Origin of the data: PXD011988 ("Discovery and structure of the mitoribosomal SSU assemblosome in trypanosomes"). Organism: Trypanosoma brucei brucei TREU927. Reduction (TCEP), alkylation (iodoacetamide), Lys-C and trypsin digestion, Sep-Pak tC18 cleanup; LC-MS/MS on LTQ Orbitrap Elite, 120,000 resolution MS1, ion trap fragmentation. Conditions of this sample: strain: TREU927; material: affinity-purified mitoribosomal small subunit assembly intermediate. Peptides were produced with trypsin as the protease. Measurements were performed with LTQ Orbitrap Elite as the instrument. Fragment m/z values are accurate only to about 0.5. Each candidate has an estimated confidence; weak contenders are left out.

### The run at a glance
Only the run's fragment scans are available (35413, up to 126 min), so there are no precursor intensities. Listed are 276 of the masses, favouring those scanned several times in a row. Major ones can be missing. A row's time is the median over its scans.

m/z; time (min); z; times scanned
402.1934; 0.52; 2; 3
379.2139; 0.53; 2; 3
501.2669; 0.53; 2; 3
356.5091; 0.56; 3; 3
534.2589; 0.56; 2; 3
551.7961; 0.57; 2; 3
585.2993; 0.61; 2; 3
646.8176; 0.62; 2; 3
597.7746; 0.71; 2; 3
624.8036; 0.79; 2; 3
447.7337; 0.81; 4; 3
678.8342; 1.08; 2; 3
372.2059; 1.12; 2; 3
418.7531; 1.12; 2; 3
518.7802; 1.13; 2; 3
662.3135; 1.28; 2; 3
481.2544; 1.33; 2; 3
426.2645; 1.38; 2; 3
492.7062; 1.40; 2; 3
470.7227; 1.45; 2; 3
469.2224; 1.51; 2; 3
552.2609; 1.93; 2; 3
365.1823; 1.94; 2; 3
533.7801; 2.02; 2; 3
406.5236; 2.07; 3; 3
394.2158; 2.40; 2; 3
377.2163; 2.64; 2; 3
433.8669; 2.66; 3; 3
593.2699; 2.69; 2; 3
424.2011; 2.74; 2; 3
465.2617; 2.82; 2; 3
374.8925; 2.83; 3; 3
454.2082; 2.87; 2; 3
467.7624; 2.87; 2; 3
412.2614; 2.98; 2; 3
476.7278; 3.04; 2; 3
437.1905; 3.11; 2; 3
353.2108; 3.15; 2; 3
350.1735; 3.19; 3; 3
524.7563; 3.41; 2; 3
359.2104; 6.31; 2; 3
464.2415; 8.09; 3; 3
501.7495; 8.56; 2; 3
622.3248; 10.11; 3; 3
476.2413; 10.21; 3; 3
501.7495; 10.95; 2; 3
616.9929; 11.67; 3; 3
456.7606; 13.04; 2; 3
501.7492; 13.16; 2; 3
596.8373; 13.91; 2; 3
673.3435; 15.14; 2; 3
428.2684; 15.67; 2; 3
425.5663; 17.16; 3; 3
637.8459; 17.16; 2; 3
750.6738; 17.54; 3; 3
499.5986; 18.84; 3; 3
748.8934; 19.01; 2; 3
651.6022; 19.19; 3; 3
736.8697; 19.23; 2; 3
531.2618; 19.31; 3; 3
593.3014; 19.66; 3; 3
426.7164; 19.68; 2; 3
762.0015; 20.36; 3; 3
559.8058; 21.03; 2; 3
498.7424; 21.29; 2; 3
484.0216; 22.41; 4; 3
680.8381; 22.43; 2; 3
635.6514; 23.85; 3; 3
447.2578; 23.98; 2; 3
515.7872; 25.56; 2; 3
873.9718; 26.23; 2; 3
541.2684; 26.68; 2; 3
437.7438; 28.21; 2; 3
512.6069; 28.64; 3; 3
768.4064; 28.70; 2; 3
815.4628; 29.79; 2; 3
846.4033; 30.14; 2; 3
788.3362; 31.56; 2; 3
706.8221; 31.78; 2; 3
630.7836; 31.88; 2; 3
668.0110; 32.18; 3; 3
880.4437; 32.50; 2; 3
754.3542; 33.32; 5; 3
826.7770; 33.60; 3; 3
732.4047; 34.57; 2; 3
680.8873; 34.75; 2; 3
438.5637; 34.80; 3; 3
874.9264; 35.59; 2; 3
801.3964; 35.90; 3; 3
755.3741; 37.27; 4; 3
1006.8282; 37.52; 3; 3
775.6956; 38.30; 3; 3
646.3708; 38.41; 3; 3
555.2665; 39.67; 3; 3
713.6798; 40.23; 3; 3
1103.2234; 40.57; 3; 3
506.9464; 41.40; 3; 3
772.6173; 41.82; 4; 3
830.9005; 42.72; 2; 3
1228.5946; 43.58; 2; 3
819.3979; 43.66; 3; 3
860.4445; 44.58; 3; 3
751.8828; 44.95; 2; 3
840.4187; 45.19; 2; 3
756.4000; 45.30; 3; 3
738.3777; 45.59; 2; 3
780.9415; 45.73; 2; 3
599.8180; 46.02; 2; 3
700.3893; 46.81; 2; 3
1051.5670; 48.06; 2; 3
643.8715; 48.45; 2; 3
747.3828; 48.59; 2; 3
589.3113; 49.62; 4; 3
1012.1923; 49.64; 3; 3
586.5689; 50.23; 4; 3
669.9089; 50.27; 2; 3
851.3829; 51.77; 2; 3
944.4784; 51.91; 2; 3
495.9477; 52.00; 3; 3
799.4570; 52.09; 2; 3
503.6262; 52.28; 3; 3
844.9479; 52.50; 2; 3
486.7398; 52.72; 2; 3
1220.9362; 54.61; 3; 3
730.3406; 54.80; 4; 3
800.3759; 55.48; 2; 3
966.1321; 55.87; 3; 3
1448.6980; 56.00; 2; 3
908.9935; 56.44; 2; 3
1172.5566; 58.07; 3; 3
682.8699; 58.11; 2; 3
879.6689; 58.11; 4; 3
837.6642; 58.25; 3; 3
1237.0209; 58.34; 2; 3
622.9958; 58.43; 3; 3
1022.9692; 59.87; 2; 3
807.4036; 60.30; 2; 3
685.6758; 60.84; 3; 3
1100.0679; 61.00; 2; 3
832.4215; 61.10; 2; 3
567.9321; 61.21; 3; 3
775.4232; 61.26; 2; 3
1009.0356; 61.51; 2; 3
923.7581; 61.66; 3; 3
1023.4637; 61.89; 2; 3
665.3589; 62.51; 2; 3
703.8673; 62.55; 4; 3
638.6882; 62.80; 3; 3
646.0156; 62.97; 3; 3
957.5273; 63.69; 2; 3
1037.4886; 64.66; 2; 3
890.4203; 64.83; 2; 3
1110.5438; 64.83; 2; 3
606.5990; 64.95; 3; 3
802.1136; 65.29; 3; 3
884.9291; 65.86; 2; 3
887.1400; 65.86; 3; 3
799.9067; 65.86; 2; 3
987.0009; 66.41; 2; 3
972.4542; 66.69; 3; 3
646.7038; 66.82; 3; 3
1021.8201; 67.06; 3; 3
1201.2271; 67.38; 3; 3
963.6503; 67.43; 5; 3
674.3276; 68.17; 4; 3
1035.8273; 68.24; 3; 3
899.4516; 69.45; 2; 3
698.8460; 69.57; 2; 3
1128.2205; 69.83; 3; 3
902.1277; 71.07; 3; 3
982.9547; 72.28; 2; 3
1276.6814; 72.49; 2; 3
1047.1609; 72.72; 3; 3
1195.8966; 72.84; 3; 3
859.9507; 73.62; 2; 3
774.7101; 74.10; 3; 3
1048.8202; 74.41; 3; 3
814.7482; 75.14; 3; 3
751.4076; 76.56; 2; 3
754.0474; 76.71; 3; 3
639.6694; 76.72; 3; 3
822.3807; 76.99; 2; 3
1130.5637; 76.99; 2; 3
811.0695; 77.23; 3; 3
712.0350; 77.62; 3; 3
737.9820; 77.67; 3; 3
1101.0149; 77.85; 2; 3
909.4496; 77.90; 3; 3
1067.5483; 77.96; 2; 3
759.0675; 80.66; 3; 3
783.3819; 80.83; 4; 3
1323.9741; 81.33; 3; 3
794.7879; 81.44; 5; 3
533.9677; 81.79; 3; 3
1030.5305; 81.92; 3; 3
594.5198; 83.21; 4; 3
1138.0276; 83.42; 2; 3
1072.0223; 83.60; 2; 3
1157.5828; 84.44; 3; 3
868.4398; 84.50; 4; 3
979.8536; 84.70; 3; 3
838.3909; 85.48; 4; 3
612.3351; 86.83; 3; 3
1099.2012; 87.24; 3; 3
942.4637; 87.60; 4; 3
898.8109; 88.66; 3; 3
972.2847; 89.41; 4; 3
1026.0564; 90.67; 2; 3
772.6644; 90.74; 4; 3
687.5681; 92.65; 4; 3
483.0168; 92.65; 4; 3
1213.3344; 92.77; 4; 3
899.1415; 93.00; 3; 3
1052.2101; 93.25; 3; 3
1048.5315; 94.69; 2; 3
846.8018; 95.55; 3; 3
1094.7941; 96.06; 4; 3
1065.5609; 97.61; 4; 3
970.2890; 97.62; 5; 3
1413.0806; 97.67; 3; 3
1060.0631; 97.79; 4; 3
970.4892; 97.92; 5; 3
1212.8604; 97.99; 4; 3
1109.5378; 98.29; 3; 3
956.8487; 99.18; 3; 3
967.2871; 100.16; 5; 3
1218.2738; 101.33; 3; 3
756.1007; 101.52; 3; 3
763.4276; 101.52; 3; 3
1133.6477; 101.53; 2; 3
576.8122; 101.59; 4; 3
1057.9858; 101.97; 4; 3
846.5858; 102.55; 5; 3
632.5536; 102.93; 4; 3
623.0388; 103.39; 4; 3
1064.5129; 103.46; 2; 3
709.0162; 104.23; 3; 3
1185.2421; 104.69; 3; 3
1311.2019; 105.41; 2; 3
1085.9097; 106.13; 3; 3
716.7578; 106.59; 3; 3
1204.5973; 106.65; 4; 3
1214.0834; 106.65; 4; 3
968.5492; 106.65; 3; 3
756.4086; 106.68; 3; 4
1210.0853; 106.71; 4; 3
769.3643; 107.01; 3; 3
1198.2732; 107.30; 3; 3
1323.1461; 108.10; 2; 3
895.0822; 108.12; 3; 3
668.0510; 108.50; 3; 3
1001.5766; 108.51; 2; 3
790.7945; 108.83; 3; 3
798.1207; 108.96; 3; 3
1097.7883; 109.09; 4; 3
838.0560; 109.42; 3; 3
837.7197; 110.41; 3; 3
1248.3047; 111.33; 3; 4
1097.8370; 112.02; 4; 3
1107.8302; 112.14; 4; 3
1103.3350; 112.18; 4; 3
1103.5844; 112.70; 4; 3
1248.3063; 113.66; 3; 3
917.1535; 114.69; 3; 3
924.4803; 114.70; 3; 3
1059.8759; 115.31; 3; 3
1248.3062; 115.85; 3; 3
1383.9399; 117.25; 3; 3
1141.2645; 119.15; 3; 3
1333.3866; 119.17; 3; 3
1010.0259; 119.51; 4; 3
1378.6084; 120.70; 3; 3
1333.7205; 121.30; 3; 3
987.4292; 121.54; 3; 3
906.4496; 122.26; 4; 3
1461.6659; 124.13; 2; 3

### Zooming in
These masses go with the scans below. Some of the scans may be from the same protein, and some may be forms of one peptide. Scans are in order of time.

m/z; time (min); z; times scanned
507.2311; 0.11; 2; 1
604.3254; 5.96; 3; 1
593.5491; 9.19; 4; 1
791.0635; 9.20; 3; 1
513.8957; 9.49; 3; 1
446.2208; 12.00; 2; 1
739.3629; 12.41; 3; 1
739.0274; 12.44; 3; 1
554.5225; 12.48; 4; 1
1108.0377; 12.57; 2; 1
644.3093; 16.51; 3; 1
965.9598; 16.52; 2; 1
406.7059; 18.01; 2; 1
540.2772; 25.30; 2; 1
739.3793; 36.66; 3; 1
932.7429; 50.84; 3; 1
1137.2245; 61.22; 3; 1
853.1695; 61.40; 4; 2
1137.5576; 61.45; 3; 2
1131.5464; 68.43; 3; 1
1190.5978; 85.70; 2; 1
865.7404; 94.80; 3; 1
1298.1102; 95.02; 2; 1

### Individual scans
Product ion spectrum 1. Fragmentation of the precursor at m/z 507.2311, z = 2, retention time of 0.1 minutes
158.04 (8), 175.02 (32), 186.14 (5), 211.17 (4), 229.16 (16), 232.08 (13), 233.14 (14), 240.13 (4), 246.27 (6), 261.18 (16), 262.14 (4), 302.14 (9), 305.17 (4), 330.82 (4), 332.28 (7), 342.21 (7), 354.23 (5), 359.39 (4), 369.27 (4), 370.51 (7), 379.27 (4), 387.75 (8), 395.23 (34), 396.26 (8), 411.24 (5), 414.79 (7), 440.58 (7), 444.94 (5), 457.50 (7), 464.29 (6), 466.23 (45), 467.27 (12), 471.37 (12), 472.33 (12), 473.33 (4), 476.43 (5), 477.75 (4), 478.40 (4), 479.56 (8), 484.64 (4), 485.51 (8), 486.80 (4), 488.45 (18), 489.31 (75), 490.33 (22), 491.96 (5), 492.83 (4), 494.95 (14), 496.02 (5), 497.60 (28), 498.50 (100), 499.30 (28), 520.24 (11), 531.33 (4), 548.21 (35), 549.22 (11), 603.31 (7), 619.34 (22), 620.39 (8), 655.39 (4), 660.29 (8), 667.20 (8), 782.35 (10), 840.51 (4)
Identified fragments:
- 175.02: y1 +R
- 232.08: y2 +G
- 395.23: y3 +Y
- 466.23: y4 +A
- 603.31: y5 +H
- 302.14: y5^2
- 660.29: y6 +G
- 240.13: b2 +[-17.0265]-QQ
- 354.23: b3 +N
- 411.24: b4 +G
- 548.21: b5 +H
- 619.34: b6 +A
- 782.35: b7 +Y
- 158.04: y1-NH3
- 520.24: a5
- 498.50: parent-H2O^2
- 396.26: y3 isotope
- 467.27: y4 isotope
- 549.22: b5 isotope
- 620.39: b6 isotope
Best hit: [-17.0265]-QQNGHAYGR (near certain, 99%)

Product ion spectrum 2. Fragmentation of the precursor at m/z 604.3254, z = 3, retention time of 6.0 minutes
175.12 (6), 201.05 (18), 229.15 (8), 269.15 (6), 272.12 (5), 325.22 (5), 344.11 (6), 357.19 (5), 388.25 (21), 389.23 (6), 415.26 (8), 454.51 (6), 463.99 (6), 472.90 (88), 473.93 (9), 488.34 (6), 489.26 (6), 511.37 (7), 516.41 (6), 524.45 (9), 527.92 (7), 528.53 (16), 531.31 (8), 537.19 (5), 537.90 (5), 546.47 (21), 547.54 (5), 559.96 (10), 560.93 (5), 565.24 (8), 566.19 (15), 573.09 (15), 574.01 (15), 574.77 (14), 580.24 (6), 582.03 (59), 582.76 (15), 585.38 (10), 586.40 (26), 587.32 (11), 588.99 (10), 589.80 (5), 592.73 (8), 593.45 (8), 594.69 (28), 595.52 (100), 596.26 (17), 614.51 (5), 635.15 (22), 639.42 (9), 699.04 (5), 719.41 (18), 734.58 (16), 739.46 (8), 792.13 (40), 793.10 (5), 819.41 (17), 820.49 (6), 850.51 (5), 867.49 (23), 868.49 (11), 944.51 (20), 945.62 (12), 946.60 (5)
Identified fragments:
- 531.31: y6
- 719.41: y8 +ST
- 944.51: y11 +PGA
- 472.90: y11^2
- 586.40: y13^2 +VQ
- 635.15: y14^2 +P
- 699.04: y15^2 +K
- 734.58: y16^2 +A
- 792.13: y17^2 +D
- 566.19: y18^3 +L
- 229.15: b2 +DL
- 344.11: b3 +D
- 415.26: b4 +A
- 272.12: b5^2 +K
- 739.46: b7 +PV
- 867.49: b8 +Q
- 511.37: b10^2 +PG
- 850.51: b8-NH3
- 201.05: a2
- 868.49: b8 isotope
- 945.62: y11 isotope
Best hit: DLDAKPVQPGASTGGAAKK (near certain, 99%)

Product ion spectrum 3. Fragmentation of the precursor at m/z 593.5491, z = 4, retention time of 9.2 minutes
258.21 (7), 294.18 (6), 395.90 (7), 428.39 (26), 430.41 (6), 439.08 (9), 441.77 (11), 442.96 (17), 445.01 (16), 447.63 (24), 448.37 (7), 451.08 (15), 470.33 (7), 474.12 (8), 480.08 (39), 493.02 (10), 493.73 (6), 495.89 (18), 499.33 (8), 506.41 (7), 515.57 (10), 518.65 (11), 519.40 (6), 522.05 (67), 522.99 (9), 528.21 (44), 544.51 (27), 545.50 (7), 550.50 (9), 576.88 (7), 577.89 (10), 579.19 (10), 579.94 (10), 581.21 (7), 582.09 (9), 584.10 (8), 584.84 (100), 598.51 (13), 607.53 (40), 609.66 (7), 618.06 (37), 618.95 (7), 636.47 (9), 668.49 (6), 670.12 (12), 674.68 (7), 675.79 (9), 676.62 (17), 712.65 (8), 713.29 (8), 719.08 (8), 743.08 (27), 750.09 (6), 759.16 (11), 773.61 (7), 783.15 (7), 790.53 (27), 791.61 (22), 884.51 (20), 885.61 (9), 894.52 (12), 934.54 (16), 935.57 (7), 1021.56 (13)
Identified fragments:
- 790.53: y7
- 395.90: y7^2
- 934.54: y9 +GS
- 1021.56: y10 +S
- 579.94: y11^2 +H
- 759.16: y15^2
- 428.39: b8^2
- 515.57: b10^2 +SS
- 607.53: b12^2 +PS
- 675.79: b13^2 +H
- 451.08: b13^3
- 480.08: b14^3 +S
- 528.21: b16^3 +GS
- 750.09: y15-H2O^2
- 598.51: b12-H2O^2
- 470.33: a5
- 935.57: y9 isotope
Best hit: RAGRGEIDSSPSHSGSPVFTQAK (very likely, 90%)

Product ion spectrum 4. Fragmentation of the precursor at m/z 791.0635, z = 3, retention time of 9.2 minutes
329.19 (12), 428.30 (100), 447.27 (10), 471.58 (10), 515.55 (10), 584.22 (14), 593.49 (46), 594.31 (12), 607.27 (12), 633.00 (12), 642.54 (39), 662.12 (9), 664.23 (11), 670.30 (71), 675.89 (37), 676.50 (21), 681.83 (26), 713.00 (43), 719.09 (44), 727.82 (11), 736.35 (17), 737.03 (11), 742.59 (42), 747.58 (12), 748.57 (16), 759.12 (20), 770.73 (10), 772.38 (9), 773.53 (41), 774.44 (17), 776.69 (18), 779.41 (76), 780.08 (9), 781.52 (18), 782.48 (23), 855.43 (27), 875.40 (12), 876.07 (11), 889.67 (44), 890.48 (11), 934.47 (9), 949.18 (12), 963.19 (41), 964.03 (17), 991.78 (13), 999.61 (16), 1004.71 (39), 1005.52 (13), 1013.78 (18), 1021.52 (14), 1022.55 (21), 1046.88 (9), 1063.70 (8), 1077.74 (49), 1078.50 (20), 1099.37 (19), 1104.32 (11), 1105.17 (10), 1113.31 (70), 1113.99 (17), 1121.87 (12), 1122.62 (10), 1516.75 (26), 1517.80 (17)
Same neutral mass as scan 3, at another charge and at about the same time. Shared peaks include scan 3's b8^2, b10^2, b12^2, b13^2, y9, y10 and y15^2.
Identified fragments:
- 447.27: y4
- 934.47: y9
- 1021.52: y10 +S
- 1516.75: y15
- 759.12: y15^2
- 855.43: b8
- 428.30: b8^2
- 515.55: b10^2 +SS
- 607.27: b12^2 +PS
- 675.89: b13^2 +H
- 889.67: b18^2
- 593.49: b18^3
- 963.19: b19^2 +F
- 642.54: b19^3
- 1013.78: b20^2 +T
- 1077.74: b21^2 +Q
- 1113.31: b22^2 +A
- 742.59: b22^3
- 329.19: y3-NH3
- 772.38: y7-H2O
- 1063.70: y21-H2O^2
- 782.48: b16-H2O^2
- 1004.71: b20-H2O^2
- 719.09: b21^3 or b14^2
- 1517.80: y15 isotope
Best hit: RAGRGEIDSSPSHSGSPVFTQAK (near certain, 99%)

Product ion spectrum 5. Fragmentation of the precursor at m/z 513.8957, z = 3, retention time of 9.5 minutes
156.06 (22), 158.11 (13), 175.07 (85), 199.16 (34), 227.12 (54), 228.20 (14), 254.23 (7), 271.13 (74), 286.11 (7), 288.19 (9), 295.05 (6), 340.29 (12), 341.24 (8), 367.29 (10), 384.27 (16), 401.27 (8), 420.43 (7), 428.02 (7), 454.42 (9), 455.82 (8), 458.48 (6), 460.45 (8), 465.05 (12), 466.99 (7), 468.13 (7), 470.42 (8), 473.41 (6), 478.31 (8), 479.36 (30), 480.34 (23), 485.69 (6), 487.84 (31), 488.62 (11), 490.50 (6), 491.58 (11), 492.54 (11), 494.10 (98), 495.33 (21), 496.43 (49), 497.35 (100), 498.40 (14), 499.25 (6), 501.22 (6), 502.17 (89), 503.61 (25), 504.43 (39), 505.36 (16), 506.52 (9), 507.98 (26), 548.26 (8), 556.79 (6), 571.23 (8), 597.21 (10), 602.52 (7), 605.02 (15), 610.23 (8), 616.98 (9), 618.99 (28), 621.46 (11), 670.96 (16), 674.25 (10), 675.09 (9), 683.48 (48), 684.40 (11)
Identified fragments: none
Best hit: unassigned

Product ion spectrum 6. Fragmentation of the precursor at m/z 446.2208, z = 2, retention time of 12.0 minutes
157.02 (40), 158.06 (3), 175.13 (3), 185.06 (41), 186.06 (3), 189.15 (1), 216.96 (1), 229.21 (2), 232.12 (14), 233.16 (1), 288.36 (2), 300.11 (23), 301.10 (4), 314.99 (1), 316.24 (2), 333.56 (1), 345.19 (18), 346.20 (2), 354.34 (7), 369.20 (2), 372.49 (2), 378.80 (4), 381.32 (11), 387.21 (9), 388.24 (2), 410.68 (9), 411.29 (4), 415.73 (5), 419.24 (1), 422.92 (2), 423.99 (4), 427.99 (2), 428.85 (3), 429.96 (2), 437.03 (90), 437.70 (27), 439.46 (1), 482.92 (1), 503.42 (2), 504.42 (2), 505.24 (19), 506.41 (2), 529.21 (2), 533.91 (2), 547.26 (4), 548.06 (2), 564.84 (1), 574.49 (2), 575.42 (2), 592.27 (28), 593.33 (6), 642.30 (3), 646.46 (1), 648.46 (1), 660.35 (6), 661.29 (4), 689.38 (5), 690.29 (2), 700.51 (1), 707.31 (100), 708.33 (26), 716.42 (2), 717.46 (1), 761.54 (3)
Identified fragments:
- 175.13: y1 +R
- 232.12: y2 +G
- 345.19: y3 +L
- 505.24: y4 +C[+57.0215]
- 592.27: y5 +S
- 707.31: y6 +D
- 354.34: y6^2
- 410.68: y7^2 +L
- 185.06: b2 +AL
- 300.11: b3 +D
- 387.21: b4 +S
- 547.26: b5 +C[+57.0215]
- 660.35: b6 +L
- 529.21: b5-H2O
- 642.30: b6-H2O
- 157.02: a2
- 437.03: parent-H2O^2
- 388.24: b4 isotope
- 506.41: y4 isotope
- 593.33: y5 isotope
- 708.33: y6 isotope
Best hit: ALDSC[+57.0215]LGR (near certain, 99%)

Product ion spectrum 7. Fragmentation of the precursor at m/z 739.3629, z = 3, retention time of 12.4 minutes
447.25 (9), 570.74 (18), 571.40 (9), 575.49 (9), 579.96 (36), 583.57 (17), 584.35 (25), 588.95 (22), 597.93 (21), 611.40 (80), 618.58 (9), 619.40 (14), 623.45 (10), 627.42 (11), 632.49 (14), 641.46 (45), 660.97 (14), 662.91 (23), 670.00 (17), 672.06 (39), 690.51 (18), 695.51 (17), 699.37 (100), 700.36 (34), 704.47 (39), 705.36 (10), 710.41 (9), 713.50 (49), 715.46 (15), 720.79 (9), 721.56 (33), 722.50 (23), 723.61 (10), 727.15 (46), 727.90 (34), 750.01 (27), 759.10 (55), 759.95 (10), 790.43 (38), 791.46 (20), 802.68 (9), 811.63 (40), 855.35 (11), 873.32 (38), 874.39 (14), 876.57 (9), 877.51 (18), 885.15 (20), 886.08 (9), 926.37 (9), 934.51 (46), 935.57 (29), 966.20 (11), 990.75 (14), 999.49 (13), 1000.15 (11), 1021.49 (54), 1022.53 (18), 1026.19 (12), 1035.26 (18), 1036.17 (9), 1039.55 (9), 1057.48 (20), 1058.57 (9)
Identified fragments:
- 447.25: y4
- 790.43: y7 +PVF
- 877.51: y8 +S
- 934.51: y9 +G
- 1021.49: y10 +S
- 579.96: y11^2 +H
- 623.45: y12^2 +S
- 672.06: y13^2 +P
- 759.10: y15^2 +SS
- 966.20: y19^2
- 584.35: b6
- 699.37: b7 +D
- 1057.48: b11
- 597.93: b12^2 +H
- 641.46: b13^2 +S
- 670.00: b14^2 +G
- 713.50: b15^2 +S
- 811.63: b17^2 +PV
- 885.15: b18^2 +F
- 999.49: b20^2 +TQ
- 855.35: b9-H2O
- 704.47: b15-H2O^2
- 715.46: y14^2 or y21^3
- 873.32: b9 or y17^2
- 1035.26: b21^2 or y20-H2O^2
- 700.36: b7 isotope
- 791.46: y7 isotope
- 1022.53: y10 isotope
- 1058.57: b11 isotope
Best hit: AGRGEIDSSPSHSGSPVFTQAK isolated at M+1 (near certain, 99%)

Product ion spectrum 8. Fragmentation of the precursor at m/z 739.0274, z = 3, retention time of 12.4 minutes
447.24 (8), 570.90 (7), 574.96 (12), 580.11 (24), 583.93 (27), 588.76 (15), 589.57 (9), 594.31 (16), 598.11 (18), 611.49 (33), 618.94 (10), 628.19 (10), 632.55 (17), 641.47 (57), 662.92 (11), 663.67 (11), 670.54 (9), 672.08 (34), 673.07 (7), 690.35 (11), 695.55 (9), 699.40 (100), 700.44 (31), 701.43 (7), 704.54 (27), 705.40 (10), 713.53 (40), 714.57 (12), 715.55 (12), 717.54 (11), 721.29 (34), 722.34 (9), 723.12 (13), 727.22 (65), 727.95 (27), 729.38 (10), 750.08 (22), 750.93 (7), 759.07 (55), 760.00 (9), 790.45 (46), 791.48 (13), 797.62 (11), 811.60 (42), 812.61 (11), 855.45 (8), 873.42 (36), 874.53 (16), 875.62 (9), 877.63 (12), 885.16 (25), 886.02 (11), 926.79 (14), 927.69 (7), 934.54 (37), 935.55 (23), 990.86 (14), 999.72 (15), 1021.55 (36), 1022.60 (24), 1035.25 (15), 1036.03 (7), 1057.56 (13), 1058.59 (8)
Compared with scan 3, this peptide measures about 156.11 Da lighter. The peaks in common include that scan's y7, y9, y10 and y15^2.
Identified fragments:
- 447.24: y4
- 594.31: y5 +F
- 790.45: y7 +PV
- 877.63: y8 +S
- 934.54: y9 +G
- 1021.55: y10 +S
- 672.08: y13^2 +PSH
- 759.07: y15^2 +SS
- 699.40: b7
- 873.42: b9 +SS
- 1057.56: b11 +PS
- 641.47: b13^2 +HS
- 713.53: b15^2 +GS
- 811.60: b17^2 +PV
- 885.16: b18^2 +F
- 999.72: b20^2 +TQ
- 570.90: y11-H2O^2
- 855.45: b9-H2O
- 715.55: y14^2 or y21^3
- 1035.25: b21^2 or y20-H2O^2
- 700.44: b7 isotope
- 791.48: y7 isotope
- 874.53: b9 isotope
- 1022.60: y10 isotope
- 1058.59: b11 isotope
Best hit: AGRGEIDSSPSHSGSPVFTQAK (near certain, 99%)

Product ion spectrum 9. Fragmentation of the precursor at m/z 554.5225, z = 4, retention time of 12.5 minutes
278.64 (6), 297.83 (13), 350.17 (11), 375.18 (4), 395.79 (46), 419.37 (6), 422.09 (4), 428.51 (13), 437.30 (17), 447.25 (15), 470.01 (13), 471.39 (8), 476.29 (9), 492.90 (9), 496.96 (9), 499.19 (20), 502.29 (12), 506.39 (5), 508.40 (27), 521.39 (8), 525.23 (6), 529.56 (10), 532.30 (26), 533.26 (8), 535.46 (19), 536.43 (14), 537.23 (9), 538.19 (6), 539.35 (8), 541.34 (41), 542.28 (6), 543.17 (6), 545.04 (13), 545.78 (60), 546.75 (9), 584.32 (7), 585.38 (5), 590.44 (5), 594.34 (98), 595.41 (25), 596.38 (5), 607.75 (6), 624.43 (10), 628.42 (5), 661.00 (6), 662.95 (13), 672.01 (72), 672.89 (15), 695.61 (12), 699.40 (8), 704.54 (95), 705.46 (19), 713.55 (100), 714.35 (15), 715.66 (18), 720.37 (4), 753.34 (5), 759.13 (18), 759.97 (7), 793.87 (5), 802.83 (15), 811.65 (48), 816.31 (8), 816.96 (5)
The same neutral mass as scan 8, at another charge and at about the same time. Recurring here: that scan's b7, b15^2, b17^2, y4, y5, y13^2 and y15^2.
Identified fragments:
- 447.25: y4
- 594.34: y5 +F
- 297.83: y5^2
- 395.79: y7^2 +PV
- 672.01: y13^2
- 759.13: y15^2 +SS
- 816.31: y16^2 +D
- 584.32: b6
- 699.40: b7 +D
- 350.17: b7^2
- 437.30: b9^2 +SS
- 529.56: b11^2 +PS
- 713.55: b15^2
- 811.65: b17^2 +PV
- 541.34: b17^3
- 704.54: b15-H2O^2
- 715.66: y14^2 or y21^3
- 595.41: y5 isotope
Best hit: AGRGEIDSSPSHSGSPVFTQAK (near certain, 99%)

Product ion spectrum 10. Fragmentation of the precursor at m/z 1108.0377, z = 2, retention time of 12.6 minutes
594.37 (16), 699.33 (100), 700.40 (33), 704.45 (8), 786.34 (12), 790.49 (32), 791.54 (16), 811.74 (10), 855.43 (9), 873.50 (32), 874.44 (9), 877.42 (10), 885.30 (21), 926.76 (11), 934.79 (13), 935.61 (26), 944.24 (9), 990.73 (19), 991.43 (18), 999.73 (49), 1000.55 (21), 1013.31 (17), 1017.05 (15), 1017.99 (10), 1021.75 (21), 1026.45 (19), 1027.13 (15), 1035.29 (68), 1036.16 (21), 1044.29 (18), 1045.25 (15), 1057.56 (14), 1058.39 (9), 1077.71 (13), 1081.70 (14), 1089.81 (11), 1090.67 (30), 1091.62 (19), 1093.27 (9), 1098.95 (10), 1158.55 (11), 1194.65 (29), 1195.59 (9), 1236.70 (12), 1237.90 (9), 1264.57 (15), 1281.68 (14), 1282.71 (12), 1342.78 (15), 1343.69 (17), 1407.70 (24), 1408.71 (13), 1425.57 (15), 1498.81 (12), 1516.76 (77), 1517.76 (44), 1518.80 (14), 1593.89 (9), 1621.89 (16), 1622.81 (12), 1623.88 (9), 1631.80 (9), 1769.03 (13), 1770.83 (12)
Same neutral mass as scan 8, in a different charge state and at about the same time. Shared peaks include that scan's b9, b11, b20^2, y5, y7, y8, y9 and y10.
Identified fragments:
- 594.37: y5
- 790.49: y7 +PV
- 877.42: y8 +S
- 934.79: y9 +G
- 1021.75: y10 +S
- 1158.55: y11 +H
- 1342.78: y13 +PS
- 1516.76: y15 +SS
- 1631.80: y16 +D
- 1044.29: y20^2
- 699.33: b7
- 786.34: b8 +S
- 873.50: b9 +S
- 1057.56: b11 +PS
- 1194.65: b12 +H
- 1281.68: b13 +S
- 1425.57: b15 +GS
- 1621.89: b17 +PV
- 1769.03: b18 +F
- 999.73: b20^2 +TQ
- 1498.81: y15-H2O
- 855.43: b9-H2O
- 1264.57: b13-NH3
- 1407.70: b15-H2O
- 1035.29: b21^2 or y20-H2O^2
- 1098.95: parent-H2O^2
- 700.40: b7 isotope
- 791.54: y7 isotope
- 874.44: b9 isotope
- 1058.39: b11 isotope
- 1195.59: b12 isotope
- 1282.71: b13 isotope
- 1517.76: y15 isotope
- 1622.81: b17 isotope
Best hit: AGRGEIDSSPSHSGSPVFTQAK (near certain, 99%)

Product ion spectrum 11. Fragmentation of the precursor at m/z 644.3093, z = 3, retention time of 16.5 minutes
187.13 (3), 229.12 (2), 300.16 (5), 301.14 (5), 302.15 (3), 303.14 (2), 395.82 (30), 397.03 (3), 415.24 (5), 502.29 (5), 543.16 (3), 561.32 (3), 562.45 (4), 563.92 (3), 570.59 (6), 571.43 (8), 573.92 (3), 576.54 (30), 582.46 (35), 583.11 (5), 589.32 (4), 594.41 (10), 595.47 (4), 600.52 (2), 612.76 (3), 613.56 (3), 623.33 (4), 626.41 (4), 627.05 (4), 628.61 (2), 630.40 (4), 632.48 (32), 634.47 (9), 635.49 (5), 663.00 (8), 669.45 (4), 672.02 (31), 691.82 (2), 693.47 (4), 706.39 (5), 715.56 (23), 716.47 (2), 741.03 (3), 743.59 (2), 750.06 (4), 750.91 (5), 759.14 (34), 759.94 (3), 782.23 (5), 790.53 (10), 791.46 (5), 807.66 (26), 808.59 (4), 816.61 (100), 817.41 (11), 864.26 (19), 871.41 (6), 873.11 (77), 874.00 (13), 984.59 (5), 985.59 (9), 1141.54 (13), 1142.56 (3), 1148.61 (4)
Compared with scan 8, the neutral mass is about 284.15 Da lighter. The peaks in common include scan 8's y5, y7, y13^2 and y15^2. Shifted by that mass: that scan's b7 to 415.24 (b4 here), b9 to 589.32 (b6 here).
Identified fragments:
- 594.41: y5
- 693.47: y6 +V
- 790.53: y7 +P
- 395.82: y7^2
- 623.33: y12^2
- 672.02: y13^2 +P
- 715.56: y14^2 +S
- 759.14: y15^2 +S
- 816.61: y16^2 +D
- 873.11: y17^2 +I
- 582.46: y17^3
- 187.13: b2 +GE
- 300.16: b3 +I
- 415.24: b4 +D
- 502.29: b5 +S
- 589.32: b6 +S
- 1141.54: b12
- 807.66: y16-H2O^2
- 864.26: y17-H2O^2
- 576.54: y17-H2O^3 or y5-H2O
- 595.47: y5 isotope
- 791.46: y7 isotope
- 1142.56: b12 isotope
Best hit: GEIDSSPSHSGSPVFTQAK (near certain, 99%)

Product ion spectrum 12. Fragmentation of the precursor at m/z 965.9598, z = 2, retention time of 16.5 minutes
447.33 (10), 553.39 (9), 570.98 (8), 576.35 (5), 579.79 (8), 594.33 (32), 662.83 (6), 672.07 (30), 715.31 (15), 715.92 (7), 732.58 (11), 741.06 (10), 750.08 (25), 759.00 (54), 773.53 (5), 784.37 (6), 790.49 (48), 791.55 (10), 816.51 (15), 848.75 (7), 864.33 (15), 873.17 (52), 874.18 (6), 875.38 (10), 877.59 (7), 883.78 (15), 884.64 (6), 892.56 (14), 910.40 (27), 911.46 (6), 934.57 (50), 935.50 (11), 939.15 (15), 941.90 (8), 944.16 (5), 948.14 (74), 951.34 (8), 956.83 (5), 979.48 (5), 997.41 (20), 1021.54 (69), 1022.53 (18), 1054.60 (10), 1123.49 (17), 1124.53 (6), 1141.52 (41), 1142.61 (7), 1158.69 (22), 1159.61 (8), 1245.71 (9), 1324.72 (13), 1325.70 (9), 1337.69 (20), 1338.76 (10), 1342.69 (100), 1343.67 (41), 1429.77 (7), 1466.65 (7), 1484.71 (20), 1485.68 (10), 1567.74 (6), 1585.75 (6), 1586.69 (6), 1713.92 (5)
Same neutral mass as scan 11, in a different charge state and at about the same time. The peaks in common include scan 11's b12, y5, y7, y13^2, y14^2, y15^2, y16^2 and y17^2.
Identified fragments:
- 447.33: y4
- 594.33: y5 +F
- 790.49: y7 +PV
- 877.59: y8 +S
- 934.57: y9 +G
- 1021.54: y10 +S
- 1158.69: y11 +H
- 579.79: y11^2
- 1245.71: y12 +S
- 1342.69: y13 +P
- 672.07: y13^2
- 1429.77: y14 +S
- 715.31: y14^2
- 759.00: y15^2 +S
- 816.51: y16^2 +D
- 873.17: y17^2 +I
- 910.40: b9
- 997.41: b10 +S
- 1054.60: b11 +G
- 1141.52: b12 +S
- 1337.69: b14 +PV
- 1484.71: b15 +F
- 1585.75: b16 +T
- 1713.92: b17 +Q
- 576.35: y5-H2O
- 570.98: y11-H2O^2
- 1324.72: y13-H2O
- 662.83: y13-H2O^2
- 750.08: y15-H2O^2
- 979.48: b10-H2O
- 1123.49: b12-H2O
- 1466.65: b15-H2O
- 1567.74: b16-H2O
- 791.55: y7 isotope
- 911.46: b9 isotope
- 935.50: y9 isotope
- 1022.53: y10 isotope
- 1142.61: b12 isotope
- 1159.61: y11 isotope
- 1338.76: b14 isotope
- 1343.67: y13 isotope
- 1485.68: b15 isotope
- 1586.69: b16 isotope
Best hit: GEIDSSPSHSGSPVFTQAK (near certain, 99%)

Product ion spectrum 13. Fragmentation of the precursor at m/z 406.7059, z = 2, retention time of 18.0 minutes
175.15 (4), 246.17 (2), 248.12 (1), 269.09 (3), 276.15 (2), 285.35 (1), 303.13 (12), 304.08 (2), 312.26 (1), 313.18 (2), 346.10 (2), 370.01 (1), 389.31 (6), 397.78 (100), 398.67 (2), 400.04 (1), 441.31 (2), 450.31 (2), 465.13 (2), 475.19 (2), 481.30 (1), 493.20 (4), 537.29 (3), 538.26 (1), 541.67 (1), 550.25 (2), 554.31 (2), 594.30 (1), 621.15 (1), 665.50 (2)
Identified fragments:
- 175.15: y1 +R
- 303.13: y3 +GA
- 450.31: y4 +F
- 537.29: y5 +S
- 269.09: y5^2
- 346.10: b3-NH3
- 493.20: b4-NH3
- 397.78: parent-H2O^2
- 538.26: y5 isotope
Best hit: QFSFGAR (near certain, 98%)

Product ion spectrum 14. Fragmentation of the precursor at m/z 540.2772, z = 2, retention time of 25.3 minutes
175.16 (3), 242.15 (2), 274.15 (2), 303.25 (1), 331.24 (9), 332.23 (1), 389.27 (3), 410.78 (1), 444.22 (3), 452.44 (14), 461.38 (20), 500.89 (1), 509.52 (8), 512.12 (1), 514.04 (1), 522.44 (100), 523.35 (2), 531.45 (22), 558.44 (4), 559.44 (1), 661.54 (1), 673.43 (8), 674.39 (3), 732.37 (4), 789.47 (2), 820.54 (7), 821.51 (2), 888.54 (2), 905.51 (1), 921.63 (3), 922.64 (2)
Identified fragments:
- 175.16: y1 +R
- 331.24: y3 +GV
- 444.22: y4 +L
- 558.44: y5 +N
- 673.43: y6 +D
- 820.54: y7 +F
- 921.63: y8 +T
- 461.38: y8^2
- 522.44: b5
- 905.51: b9
- 452.44: y8-H2O^2
- 242.15: b3-H2O
- 389.27: b4-H2O
- 732.37: b7-NH3
- 888.54: b9-NH3
- 531.45: parent-H2O^2
- 523.35: b5 isotope
- 559.44: y5 isotope
- 674.39: y6 isotope
- 821.51: y7 isotope
- 922.64: y8 isotope
Best hit: GTTFDNLGVR (near certain, 99%)

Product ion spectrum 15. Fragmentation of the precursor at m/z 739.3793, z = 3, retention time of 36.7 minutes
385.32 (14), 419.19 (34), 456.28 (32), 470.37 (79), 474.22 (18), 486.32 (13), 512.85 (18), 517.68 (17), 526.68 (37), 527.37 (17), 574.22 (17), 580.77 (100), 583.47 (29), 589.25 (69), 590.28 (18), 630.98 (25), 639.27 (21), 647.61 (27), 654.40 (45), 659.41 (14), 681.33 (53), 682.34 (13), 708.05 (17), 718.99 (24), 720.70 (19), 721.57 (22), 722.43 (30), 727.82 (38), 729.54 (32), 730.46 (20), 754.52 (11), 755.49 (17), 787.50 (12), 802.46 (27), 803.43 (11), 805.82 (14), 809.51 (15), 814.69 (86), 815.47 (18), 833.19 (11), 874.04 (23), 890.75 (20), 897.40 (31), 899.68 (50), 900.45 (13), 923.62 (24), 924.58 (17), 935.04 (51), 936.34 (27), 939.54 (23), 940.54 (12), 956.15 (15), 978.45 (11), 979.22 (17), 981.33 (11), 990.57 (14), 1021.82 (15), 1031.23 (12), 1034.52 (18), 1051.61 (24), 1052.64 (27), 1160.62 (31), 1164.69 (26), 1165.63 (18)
Identified fragments: none
Best hit: unidentified

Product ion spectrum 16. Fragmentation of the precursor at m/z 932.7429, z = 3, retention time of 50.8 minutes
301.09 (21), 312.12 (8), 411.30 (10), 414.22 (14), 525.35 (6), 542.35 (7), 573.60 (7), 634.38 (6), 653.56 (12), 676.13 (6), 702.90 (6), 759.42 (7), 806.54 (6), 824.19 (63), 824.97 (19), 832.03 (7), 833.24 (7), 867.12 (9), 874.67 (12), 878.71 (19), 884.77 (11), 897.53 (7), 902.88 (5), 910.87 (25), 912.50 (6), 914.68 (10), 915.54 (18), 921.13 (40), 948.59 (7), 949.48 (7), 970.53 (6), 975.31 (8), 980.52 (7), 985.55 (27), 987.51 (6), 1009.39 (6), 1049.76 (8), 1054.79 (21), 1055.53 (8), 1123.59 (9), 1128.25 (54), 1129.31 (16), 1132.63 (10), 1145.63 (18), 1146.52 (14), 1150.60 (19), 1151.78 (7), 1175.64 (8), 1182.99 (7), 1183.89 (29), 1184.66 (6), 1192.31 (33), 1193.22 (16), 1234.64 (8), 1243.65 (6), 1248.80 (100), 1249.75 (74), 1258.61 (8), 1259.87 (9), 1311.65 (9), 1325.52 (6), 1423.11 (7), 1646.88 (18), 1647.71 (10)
Identified fragments:
- 312.12: y2 +HR
- 411.30: y3 +V
- 653.56: y5 +EL
- 985.55: y8 +GC[+57.0215]D
- 1145.63: y9 +C[+57.0215]
- 573.60: y9^2
- 1258.61: y10 +L
- 1646.88: y13 +PC[+57.0215]M
- 824.19: y13^2
- 874.67: y14^2 +T
- 1054.79: y17^2 +C[+57.0215]VT
- 1128.25: y18^2 +F
- 1192.31: y19^2 +Q
- 1248.80: y20^2 +I
- 878.71: y21^3 +H
- 301.09: b2 +YH
- 414.22: b3 +I
- 542.35: b4 +Q
- 948.59: b7 +FC[+57.0215]V
- 1049.76: b8 +T
- 1150.60: b9 +T
- 1311.65: b21^2
- 1132.63: b9-H2O
- 897.53: b14-H2O^2
- 1146.52: y9 isotope
- 1151.78: b9 isotope
- 1647.71: y13 isotope
Best hit: YHIQFC[+57.0215]VTTPC[+57.0215]MLC[+57.0215]GC[+57.0215]DELVHR (near certain, 99%)

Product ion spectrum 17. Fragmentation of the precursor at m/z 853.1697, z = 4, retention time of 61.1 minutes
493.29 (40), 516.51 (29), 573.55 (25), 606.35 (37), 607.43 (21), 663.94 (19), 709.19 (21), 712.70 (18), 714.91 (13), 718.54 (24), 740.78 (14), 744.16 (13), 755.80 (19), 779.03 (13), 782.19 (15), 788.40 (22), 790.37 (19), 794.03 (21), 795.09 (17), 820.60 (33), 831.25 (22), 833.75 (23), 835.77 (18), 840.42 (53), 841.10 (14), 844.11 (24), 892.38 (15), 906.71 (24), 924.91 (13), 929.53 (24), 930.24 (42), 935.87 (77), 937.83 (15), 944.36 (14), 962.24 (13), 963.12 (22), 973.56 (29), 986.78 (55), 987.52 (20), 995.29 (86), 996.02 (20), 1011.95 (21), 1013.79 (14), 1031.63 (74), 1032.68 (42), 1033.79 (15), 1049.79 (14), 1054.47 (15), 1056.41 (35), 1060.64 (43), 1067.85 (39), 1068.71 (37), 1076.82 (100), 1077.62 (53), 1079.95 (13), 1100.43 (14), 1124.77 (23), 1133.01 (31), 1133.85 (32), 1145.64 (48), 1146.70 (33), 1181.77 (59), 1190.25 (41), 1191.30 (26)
Identified fragments:
- 493.29: y4
- 606.35: y5 +I
- 1031.63: y9
- 516.51: y9^2
- 1145.64: y10 +N
- 573.55: y10^2
- 820.60: b15^2
- 937.83: b17^2 +AY
- 995.29: b18^2 +D
- 1076.82: b19^2 +Y
- 1133.01: b20^2 +I
- 1190.25: b21^2 +N
- 935.87: b25^3
- 1032.68: y9 isotope
- 1146.70: y10 isotope
Best hit: QHDSGVNQYGLKPTNAYDYINPTNLINFGR (near certain, 99%)

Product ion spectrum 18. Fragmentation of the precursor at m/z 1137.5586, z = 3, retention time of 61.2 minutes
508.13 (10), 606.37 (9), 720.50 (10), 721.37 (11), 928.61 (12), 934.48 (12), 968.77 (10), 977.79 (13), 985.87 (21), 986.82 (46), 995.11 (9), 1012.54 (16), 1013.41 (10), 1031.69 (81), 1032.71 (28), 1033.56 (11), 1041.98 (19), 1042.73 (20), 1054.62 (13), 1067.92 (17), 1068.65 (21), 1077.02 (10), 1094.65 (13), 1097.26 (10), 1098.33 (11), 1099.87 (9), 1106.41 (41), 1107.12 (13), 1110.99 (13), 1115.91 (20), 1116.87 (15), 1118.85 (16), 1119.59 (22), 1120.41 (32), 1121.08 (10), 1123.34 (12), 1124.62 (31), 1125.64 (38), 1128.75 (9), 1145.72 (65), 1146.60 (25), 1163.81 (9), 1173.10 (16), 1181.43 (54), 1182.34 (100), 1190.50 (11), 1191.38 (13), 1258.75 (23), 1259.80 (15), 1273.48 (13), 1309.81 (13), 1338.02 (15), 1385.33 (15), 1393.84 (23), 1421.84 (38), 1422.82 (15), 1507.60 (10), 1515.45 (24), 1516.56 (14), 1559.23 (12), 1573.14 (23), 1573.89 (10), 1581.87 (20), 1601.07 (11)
Identified fragments:
- 606.37: y5
- 934.48: y8 +TNL
- 1031.69: y9 +P
- 1145.72: y10 +N
- 1258.75: y11 +I
- 1421.84: y12 +Y
- 1041.98: y18^2
- 1106.41: y19^2 +K
- 1191.38: y21^2 +GL
- 1515.45: y27^2
- 1573.14: y28^2 +D
- 995.11: b18^2
- 1128.75: y10-NH3
- 721.37: b7-NH3
- 1012.54: b9-NH3
- 928.61: b17-H2O^2
- 1393.84: y24^2 or b25-H2O^2
- 1013.41: b9-NH3 isotope
- 1032.71: y9 isotope
- 1146.60: y10 isotope
- 1259.80: y11 isotope
- 1422.82: y12 isotope
Best hit: QHDSGVNQYGLKPTNAYDYINPTNLINFGR isolated at M+1 (toss-up, 55%) or QHDSGVNQYGLKPTN[+0.9840]AYDYINPTNLINFGR (long shot, 25%) or QHDSGVNQYGLKPTNAYDYIN[+0.9840]PTNLINFGR (long shot, 5%)
The extra dalton could be deamidation or an isotope peak.

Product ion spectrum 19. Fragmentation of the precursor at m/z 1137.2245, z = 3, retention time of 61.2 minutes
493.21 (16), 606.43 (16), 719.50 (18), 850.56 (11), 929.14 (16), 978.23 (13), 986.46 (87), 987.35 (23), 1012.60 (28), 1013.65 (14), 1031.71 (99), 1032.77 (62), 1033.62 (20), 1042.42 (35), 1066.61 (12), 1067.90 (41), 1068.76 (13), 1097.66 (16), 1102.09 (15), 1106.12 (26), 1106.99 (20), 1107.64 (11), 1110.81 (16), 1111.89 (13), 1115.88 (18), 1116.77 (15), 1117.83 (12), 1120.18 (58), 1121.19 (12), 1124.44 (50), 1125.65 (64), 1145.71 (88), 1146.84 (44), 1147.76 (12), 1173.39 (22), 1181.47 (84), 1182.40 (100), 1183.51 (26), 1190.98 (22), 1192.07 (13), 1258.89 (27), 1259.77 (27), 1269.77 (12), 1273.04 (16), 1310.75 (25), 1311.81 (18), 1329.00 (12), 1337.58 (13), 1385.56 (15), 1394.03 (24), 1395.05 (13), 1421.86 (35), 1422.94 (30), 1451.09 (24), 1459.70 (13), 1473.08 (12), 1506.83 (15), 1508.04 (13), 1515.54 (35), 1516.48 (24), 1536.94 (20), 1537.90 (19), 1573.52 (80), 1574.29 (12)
Same neutral mass as scan 17, in a different charge state and at about the same time. The peaks in common include that scan's y4, y5, y9 and y10.
Identified fragments:
- 493.21: y4
- 606.43: y5 +I
- 719.50: y6 +L
- 1031.71: y9 +PTN
- 1145.71: y10 +N
- 1258.89: y11 +I
- 1421.86: y12 +Y
- 1536.94: y13 +D
- 850.56: y14^2 +Y
- 1042.42: y18^2
- 1106.12: y19^2 +K
- 1273.04: y22^2 +YGL
- 1515.54: y27^2
- 1459.70: b26^2
- 1012.60: b9-NH3
- 1310.75: b12-NH3
- 1394.03: y24^2 or b25-H2O^2
- 1013.65: b9-NH3 isotope
- 1032.77: y9 isotope
- 1146.84: y10 isotope
- 1311.81: b12-NH3 isotope
- 1422.94: y12 isotope
- 1537.90: y13 isotope
Best hit: QHDSGVNQYGLKPTNAYDYINPTNLINFGR (near certain, 99%)

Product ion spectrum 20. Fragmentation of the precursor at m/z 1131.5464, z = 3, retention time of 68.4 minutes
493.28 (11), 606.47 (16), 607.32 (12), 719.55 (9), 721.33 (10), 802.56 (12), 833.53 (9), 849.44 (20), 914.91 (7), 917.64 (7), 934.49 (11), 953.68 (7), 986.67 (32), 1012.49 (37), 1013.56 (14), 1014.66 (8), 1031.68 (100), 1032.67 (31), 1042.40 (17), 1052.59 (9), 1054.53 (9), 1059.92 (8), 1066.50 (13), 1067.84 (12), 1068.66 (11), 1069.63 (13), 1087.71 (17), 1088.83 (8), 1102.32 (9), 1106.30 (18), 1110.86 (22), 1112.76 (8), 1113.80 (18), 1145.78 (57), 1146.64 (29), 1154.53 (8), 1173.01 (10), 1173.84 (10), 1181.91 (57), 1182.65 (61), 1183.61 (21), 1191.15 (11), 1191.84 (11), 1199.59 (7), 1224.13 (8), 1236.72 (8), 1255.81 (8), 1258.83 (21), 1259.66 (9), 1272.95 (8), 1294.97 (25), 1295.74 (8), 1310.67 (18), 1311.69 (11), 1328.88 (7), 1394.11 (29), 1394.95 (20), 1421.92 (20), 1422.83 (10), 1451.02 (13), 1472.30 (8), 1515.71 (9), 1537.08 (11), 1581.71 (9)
Compared with scan 17, the neutral mass is about 17.03 Da lighter. Shared peaks include that scan's y4, y5, y9 and y10. Shifted by that mass, divided by the ion's charge: that scan's b18^2 to 986.67, b21^2 to 1181.91.
Identified fragments:
- 493.28: y4
- 606.47: y5 +I
- 719.55: y6 +L
- 833.53: y7 +N
- 1031.68: y9 +PT
- 1145.78: y10 +N
- 1258.83: y11 +I
- 1421.92: y12 +Y
- 1042.40: y18^2
- 1106.30: y19^2 +K
- 1191.15: y21^2 +GL
- 1272.95: y22^2 +Y
- 1515.71: y27^2
- 721.33: b7
- 849.44: b8 +Q
- 1012.49: b9 +Y
- 1069.63: b10 +G
- 1182.65: b11 +L
- 1310.67: b12 +K
- 986.67: b18^2
- 1181.91: b21^2 +YIN
- 1451.02: b26^2
- 1581.71: b28^2 +NF
- 917.64: y8-NH3
- 1052.59: b10-NH3
- 1394.11: y24^2 or b25^2
- 1013.56: b9 isotope
- 1032.67: y9 isotope
- 1146.64: y10 isotope
- 1183.61: b11 isotope
- 1259.66: y11 isotope
- 1311.69: b12 isotope
- 1422.83: y12 isotope
Best hit: [-17.0265]-QHDSGVNQYGLKPTNAYDYINPTNLINFGR (near certain, 99%)

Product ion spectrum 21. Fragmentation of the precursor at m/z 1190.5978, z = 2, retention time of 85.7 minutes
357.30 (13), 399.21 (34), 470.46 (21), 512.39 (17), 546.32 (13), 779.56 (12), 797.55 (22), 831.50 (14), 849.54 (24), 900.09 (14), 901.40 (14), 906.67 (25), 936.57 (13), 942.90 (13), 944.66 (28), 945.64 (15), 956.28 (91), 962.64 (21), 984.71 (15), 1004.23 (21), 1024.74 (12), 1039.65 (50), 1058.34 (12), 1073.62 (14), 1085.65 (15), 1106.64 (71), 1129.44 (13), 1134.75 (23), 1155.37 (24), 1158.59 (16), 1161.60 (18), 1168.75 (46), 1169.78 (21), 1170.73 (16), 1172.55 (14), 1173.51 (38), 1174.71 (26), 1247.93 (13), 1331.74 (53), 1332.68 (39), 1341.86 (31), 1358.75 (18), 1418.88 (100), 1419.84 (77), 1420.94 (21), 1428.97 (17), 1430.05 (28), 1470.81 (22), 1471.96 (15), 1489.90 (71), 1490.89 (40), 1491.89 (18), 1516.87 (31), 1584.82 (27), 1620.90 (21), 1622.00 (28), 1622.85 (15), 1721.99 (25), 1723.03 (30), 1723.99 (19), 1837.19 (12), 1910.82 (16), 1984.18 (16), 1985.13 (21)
Identified fragments:
- 357.30: y3 +LPK
- 470.46: y4 +I
- 797.55: y7 +NNV
- 1039.65: y9 +EI
- 1168.75: y10 +E
- 1331.74: y11 +Y
- 1418.88: y12 +S
- 1489.90: y13 +A
- 1620.90: y14 +M
- 1721.99: y15 +T
- 1984.18: y17 +DF
- 1085.65: y18^2 +W
- 512.39: b4
- 962.64: b8
- 1341.86: b11 +SYE
- 1470.81: b12 +E
- 1910.82: b16
- 779.56: y7-H2O
- 944.66: b8-H2O
- 945.64: b8-H2O isotope
- 1169.78: y10 isotope
- 1332.68: y11 isotope
- 1419.84: y12 isotope
- 1471.96: b12 isotope
- 1490.89: y13 isotope
- 1723.03: y15 isotope
- 1985.13: y17 isotope
Best hit: IPWDFTMASYEEINNVILPK (near certain, 99%)

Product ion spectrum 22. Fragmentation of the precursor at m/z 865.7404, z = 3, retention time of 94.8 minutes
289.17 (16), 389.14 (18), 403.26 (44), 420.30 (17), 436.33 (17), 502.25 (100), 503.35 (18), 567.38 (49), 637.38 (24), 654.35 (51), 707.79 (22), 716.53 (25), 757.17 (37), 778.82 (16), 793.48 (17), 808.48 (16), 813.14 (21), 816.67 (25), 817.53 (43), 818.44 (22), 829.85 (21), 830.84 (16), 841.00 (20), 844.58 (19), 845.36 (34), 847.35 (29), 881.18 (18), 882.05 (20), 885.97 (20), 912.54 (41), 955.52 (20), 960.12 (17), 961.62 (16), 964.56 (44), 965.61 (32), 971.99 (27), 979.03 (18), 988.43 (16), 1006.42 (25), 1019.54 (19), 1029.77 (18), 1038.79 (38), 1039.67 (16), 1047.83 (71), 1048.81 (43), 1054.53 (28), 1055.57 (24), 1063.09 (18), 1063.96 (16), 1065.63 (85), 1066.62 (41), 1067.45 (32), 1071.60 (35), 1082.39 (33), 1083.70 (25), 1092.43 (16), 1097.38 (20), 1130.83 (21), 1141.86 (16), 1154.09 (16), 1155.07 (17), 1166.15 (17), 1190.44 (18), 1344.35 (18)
Identified fragments:
- 289.17: y2 +NR
- 436.33: y3 +F
- 567.38: y4 +M
- 654.35: y5 +S
- 817.53: y6 +Y
- 964.56: y7 +F
- 1065.63: y8 +T
- 1047.83: y17^2
- 1097.38: y18^2 +V
- 403.26: b3 +IC[+57.0215]E
- 502.25: b4 +V
- 955.52: b8
- 1054.53: b9 +V
- 716.53: b12^2 +FET
- 816.67: b14^2 +VT
- 1154.09: b19^2
- 637.38: y5-NH3
- 757.17: b13-H2O^2
- 881.18: b15-H2O^2
- 1071.60: b18-H2O^2
- 503.35: b4 isotope
- 818.44: y6 isotope
- 965.61: y7 isotope
- 1066.62: y8 isotope
Best hit: IC[+57.0215]EVPPMQVFETVTFYSMFNR (near certain, 99%)

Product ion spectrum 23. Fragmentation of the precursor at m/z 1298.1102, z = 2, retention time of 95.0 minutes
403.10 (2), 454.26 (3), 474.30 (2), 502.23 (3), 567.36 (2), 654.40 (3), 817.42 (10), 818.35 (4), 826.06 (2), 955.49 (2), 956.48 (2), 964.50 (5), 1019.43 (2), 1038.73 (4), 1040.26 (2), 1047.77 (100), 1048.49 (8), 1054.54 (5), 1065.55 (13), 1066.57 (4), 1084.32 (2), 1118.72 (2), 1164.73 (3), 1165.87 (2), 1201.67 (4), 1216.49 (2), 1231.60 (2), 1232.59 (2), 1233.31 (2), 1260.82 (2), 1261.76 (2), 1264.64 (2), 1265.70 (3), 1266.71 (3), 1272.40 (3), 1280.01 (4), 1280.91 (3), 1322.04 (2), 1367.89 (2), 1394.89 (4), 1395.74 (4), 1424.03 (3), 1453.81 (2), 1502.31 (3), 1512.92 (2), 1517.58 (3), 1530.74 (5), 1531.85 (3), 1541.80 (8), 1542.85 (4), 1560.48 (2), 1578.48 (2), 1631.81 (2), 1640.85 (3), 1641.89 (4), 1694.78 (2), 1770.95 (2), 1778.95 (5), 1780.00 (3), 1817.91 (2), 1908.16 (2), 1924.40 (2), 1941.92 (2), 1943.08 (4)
The same neutral mass as scan 22, at another charge and at about the same time. The peaks in common include scan 22's b8, b9, y4, y5, y6, y7, y8 and y17^2.
Identified fragments:
- 567.36: y4
- 654.40: y5 +S
- 817.42: y6 +Y
- 964.50: y7 +F
- 1065.55: y8 +T
- 1164.73: y9 +V
- 1265.70: y10 +T
- 1541.80: y12 +FE
- 1640.85: y13 +V
- 1047.77: y17^2
- 403.10: b3 +IC[+57.0215]E
- 502.23: b4 +V
- 955.49: b8
- 1054.54: b9 +V
- 1201.67: b10 +F
- 1530.74: b13 +ETV
- 1631.81: b14 +T
- 1778.95: b15 +F
- 1941.92: b16 +Y
- 1048.49: y8-NH3
- 818.35: y6 isotope
- 1066.57: y8 isotope
- 1165.87: y9 isotope
- 1531.85: b13 isotope
- 1542.85: y12 isotope
- 1641.89: y13 isotope
- 1780.00: b15 isotope
Best hit: IC[+57.0215]EVPPMQVFETVTFYSMFNR (near certain, 99%)

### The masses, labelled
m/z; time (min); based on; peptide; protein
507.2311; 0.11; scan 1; [-17.0265]-QQNGHAYGR; Uncharacterized protein (Q38C96)
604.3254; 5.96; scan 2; DLDAKPVQPGASTGGAAKK; Tb07.33N13.230
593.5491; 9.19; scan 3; RAGRGEIDSSPSHSGSPVFTQAK; Uncharacterized protein (Q38C96)
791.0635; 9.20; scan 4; RAGRGEIDSSPSHSGSPVFTQAK; Uncharacterized protein (Q38C96)
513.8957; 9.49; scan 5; unknown; -
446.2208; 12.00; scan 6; ALDSC[+57.0215]LGR; Uncharacterized protein (Q38C96)
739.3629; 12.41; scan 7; AGRGEIDSSPSHSGSPVFTQAK isolated at M+1; Uncharacterized protein (Q38C96)
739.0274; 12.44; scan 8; AGRGEIDSSPSHSGSPVFTQAK; Uncharacterized protein (Q38C96)
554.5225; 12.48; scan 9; AGRGEIDSSPSHSGSPVFTQAK; Uncharacterized protein (Q38C96)
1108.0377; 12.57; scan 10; AGRGEIDSSPSHSGSPVFTQAK; Uncharacterized protein (Q38C96)
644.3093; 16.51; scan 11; GEIDSSPSHSGSPVFTQAK; Uncharacterized protein (Q38C96)
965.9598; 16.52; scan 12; GEIDSSPSHSGSPVFTQAK; Uncharacterized protein (Q38C96)
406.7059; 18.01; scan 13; QFSFGAR; Uncharacterized protein (Q38C96)
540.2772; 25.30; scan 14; GTTFDNLGVR; Uncharacterized protein (Q38C96)
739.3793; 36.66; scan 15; unknown; -
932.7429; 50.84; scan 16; YHIQFC[+57.0215]VTTPC[+57.0215]MLC[+57.0215]GC[+57.0215]DELVHR; Tb07.33N13.230
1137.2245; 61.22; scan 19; QHDSGVNQYGLKPTNAYDYINPTNLINFGR; Uncharacterized protein (Q38C96)
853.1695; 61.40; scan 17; QHDSGVNQYGLKPTNAYDYINPTNLINFGR; Uncharacterized protein (Q38C96)
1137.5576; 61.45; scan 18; QHDSGVNQYGLKPTNAYDYINPTNLINFGR isolated at M+1 (uncertain); Uncharacterized protein (Q38C96)
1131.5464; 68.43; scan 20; [-17.0265]-QHDSGVNQYGLKPTNAYDYINPTNLINFGR; Uncharacterized protein (Q38C96)
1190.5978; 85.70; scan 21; IPWDFTMASYEEINNVILPK; Tb07.33N13.230
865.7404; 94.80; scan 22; IC[+57.0215]EVPPMQVFETVTFYSMFNR; Tb07.33N13.230
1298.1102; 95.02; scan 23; IC[+57.0215]EVPPMQVFETVTFYSMFNR; Tb07.33N13.230

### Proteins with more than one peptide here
- Scans 1, 3, 4, 6, 7, 8, 9, 10, 11, 12, 13, 14, 17, 18, 19 and 20: 8 peptides of Uncharacterized protein (Tb10.70.6600, Q38C96). These scans cover residues 21-83, 121-128, 180-188 and 192-198 of its 215 residues.
- Scans 2, 16, 21, 22 and 23: 4 peptides of NADH-ubiquinone oxidoreductase, mitochondrial, putative (Tb07.33N13.230, Q582M4). These scans cover residues 48-67, 103-123, 129-150 and 255-273 of its 273 residues.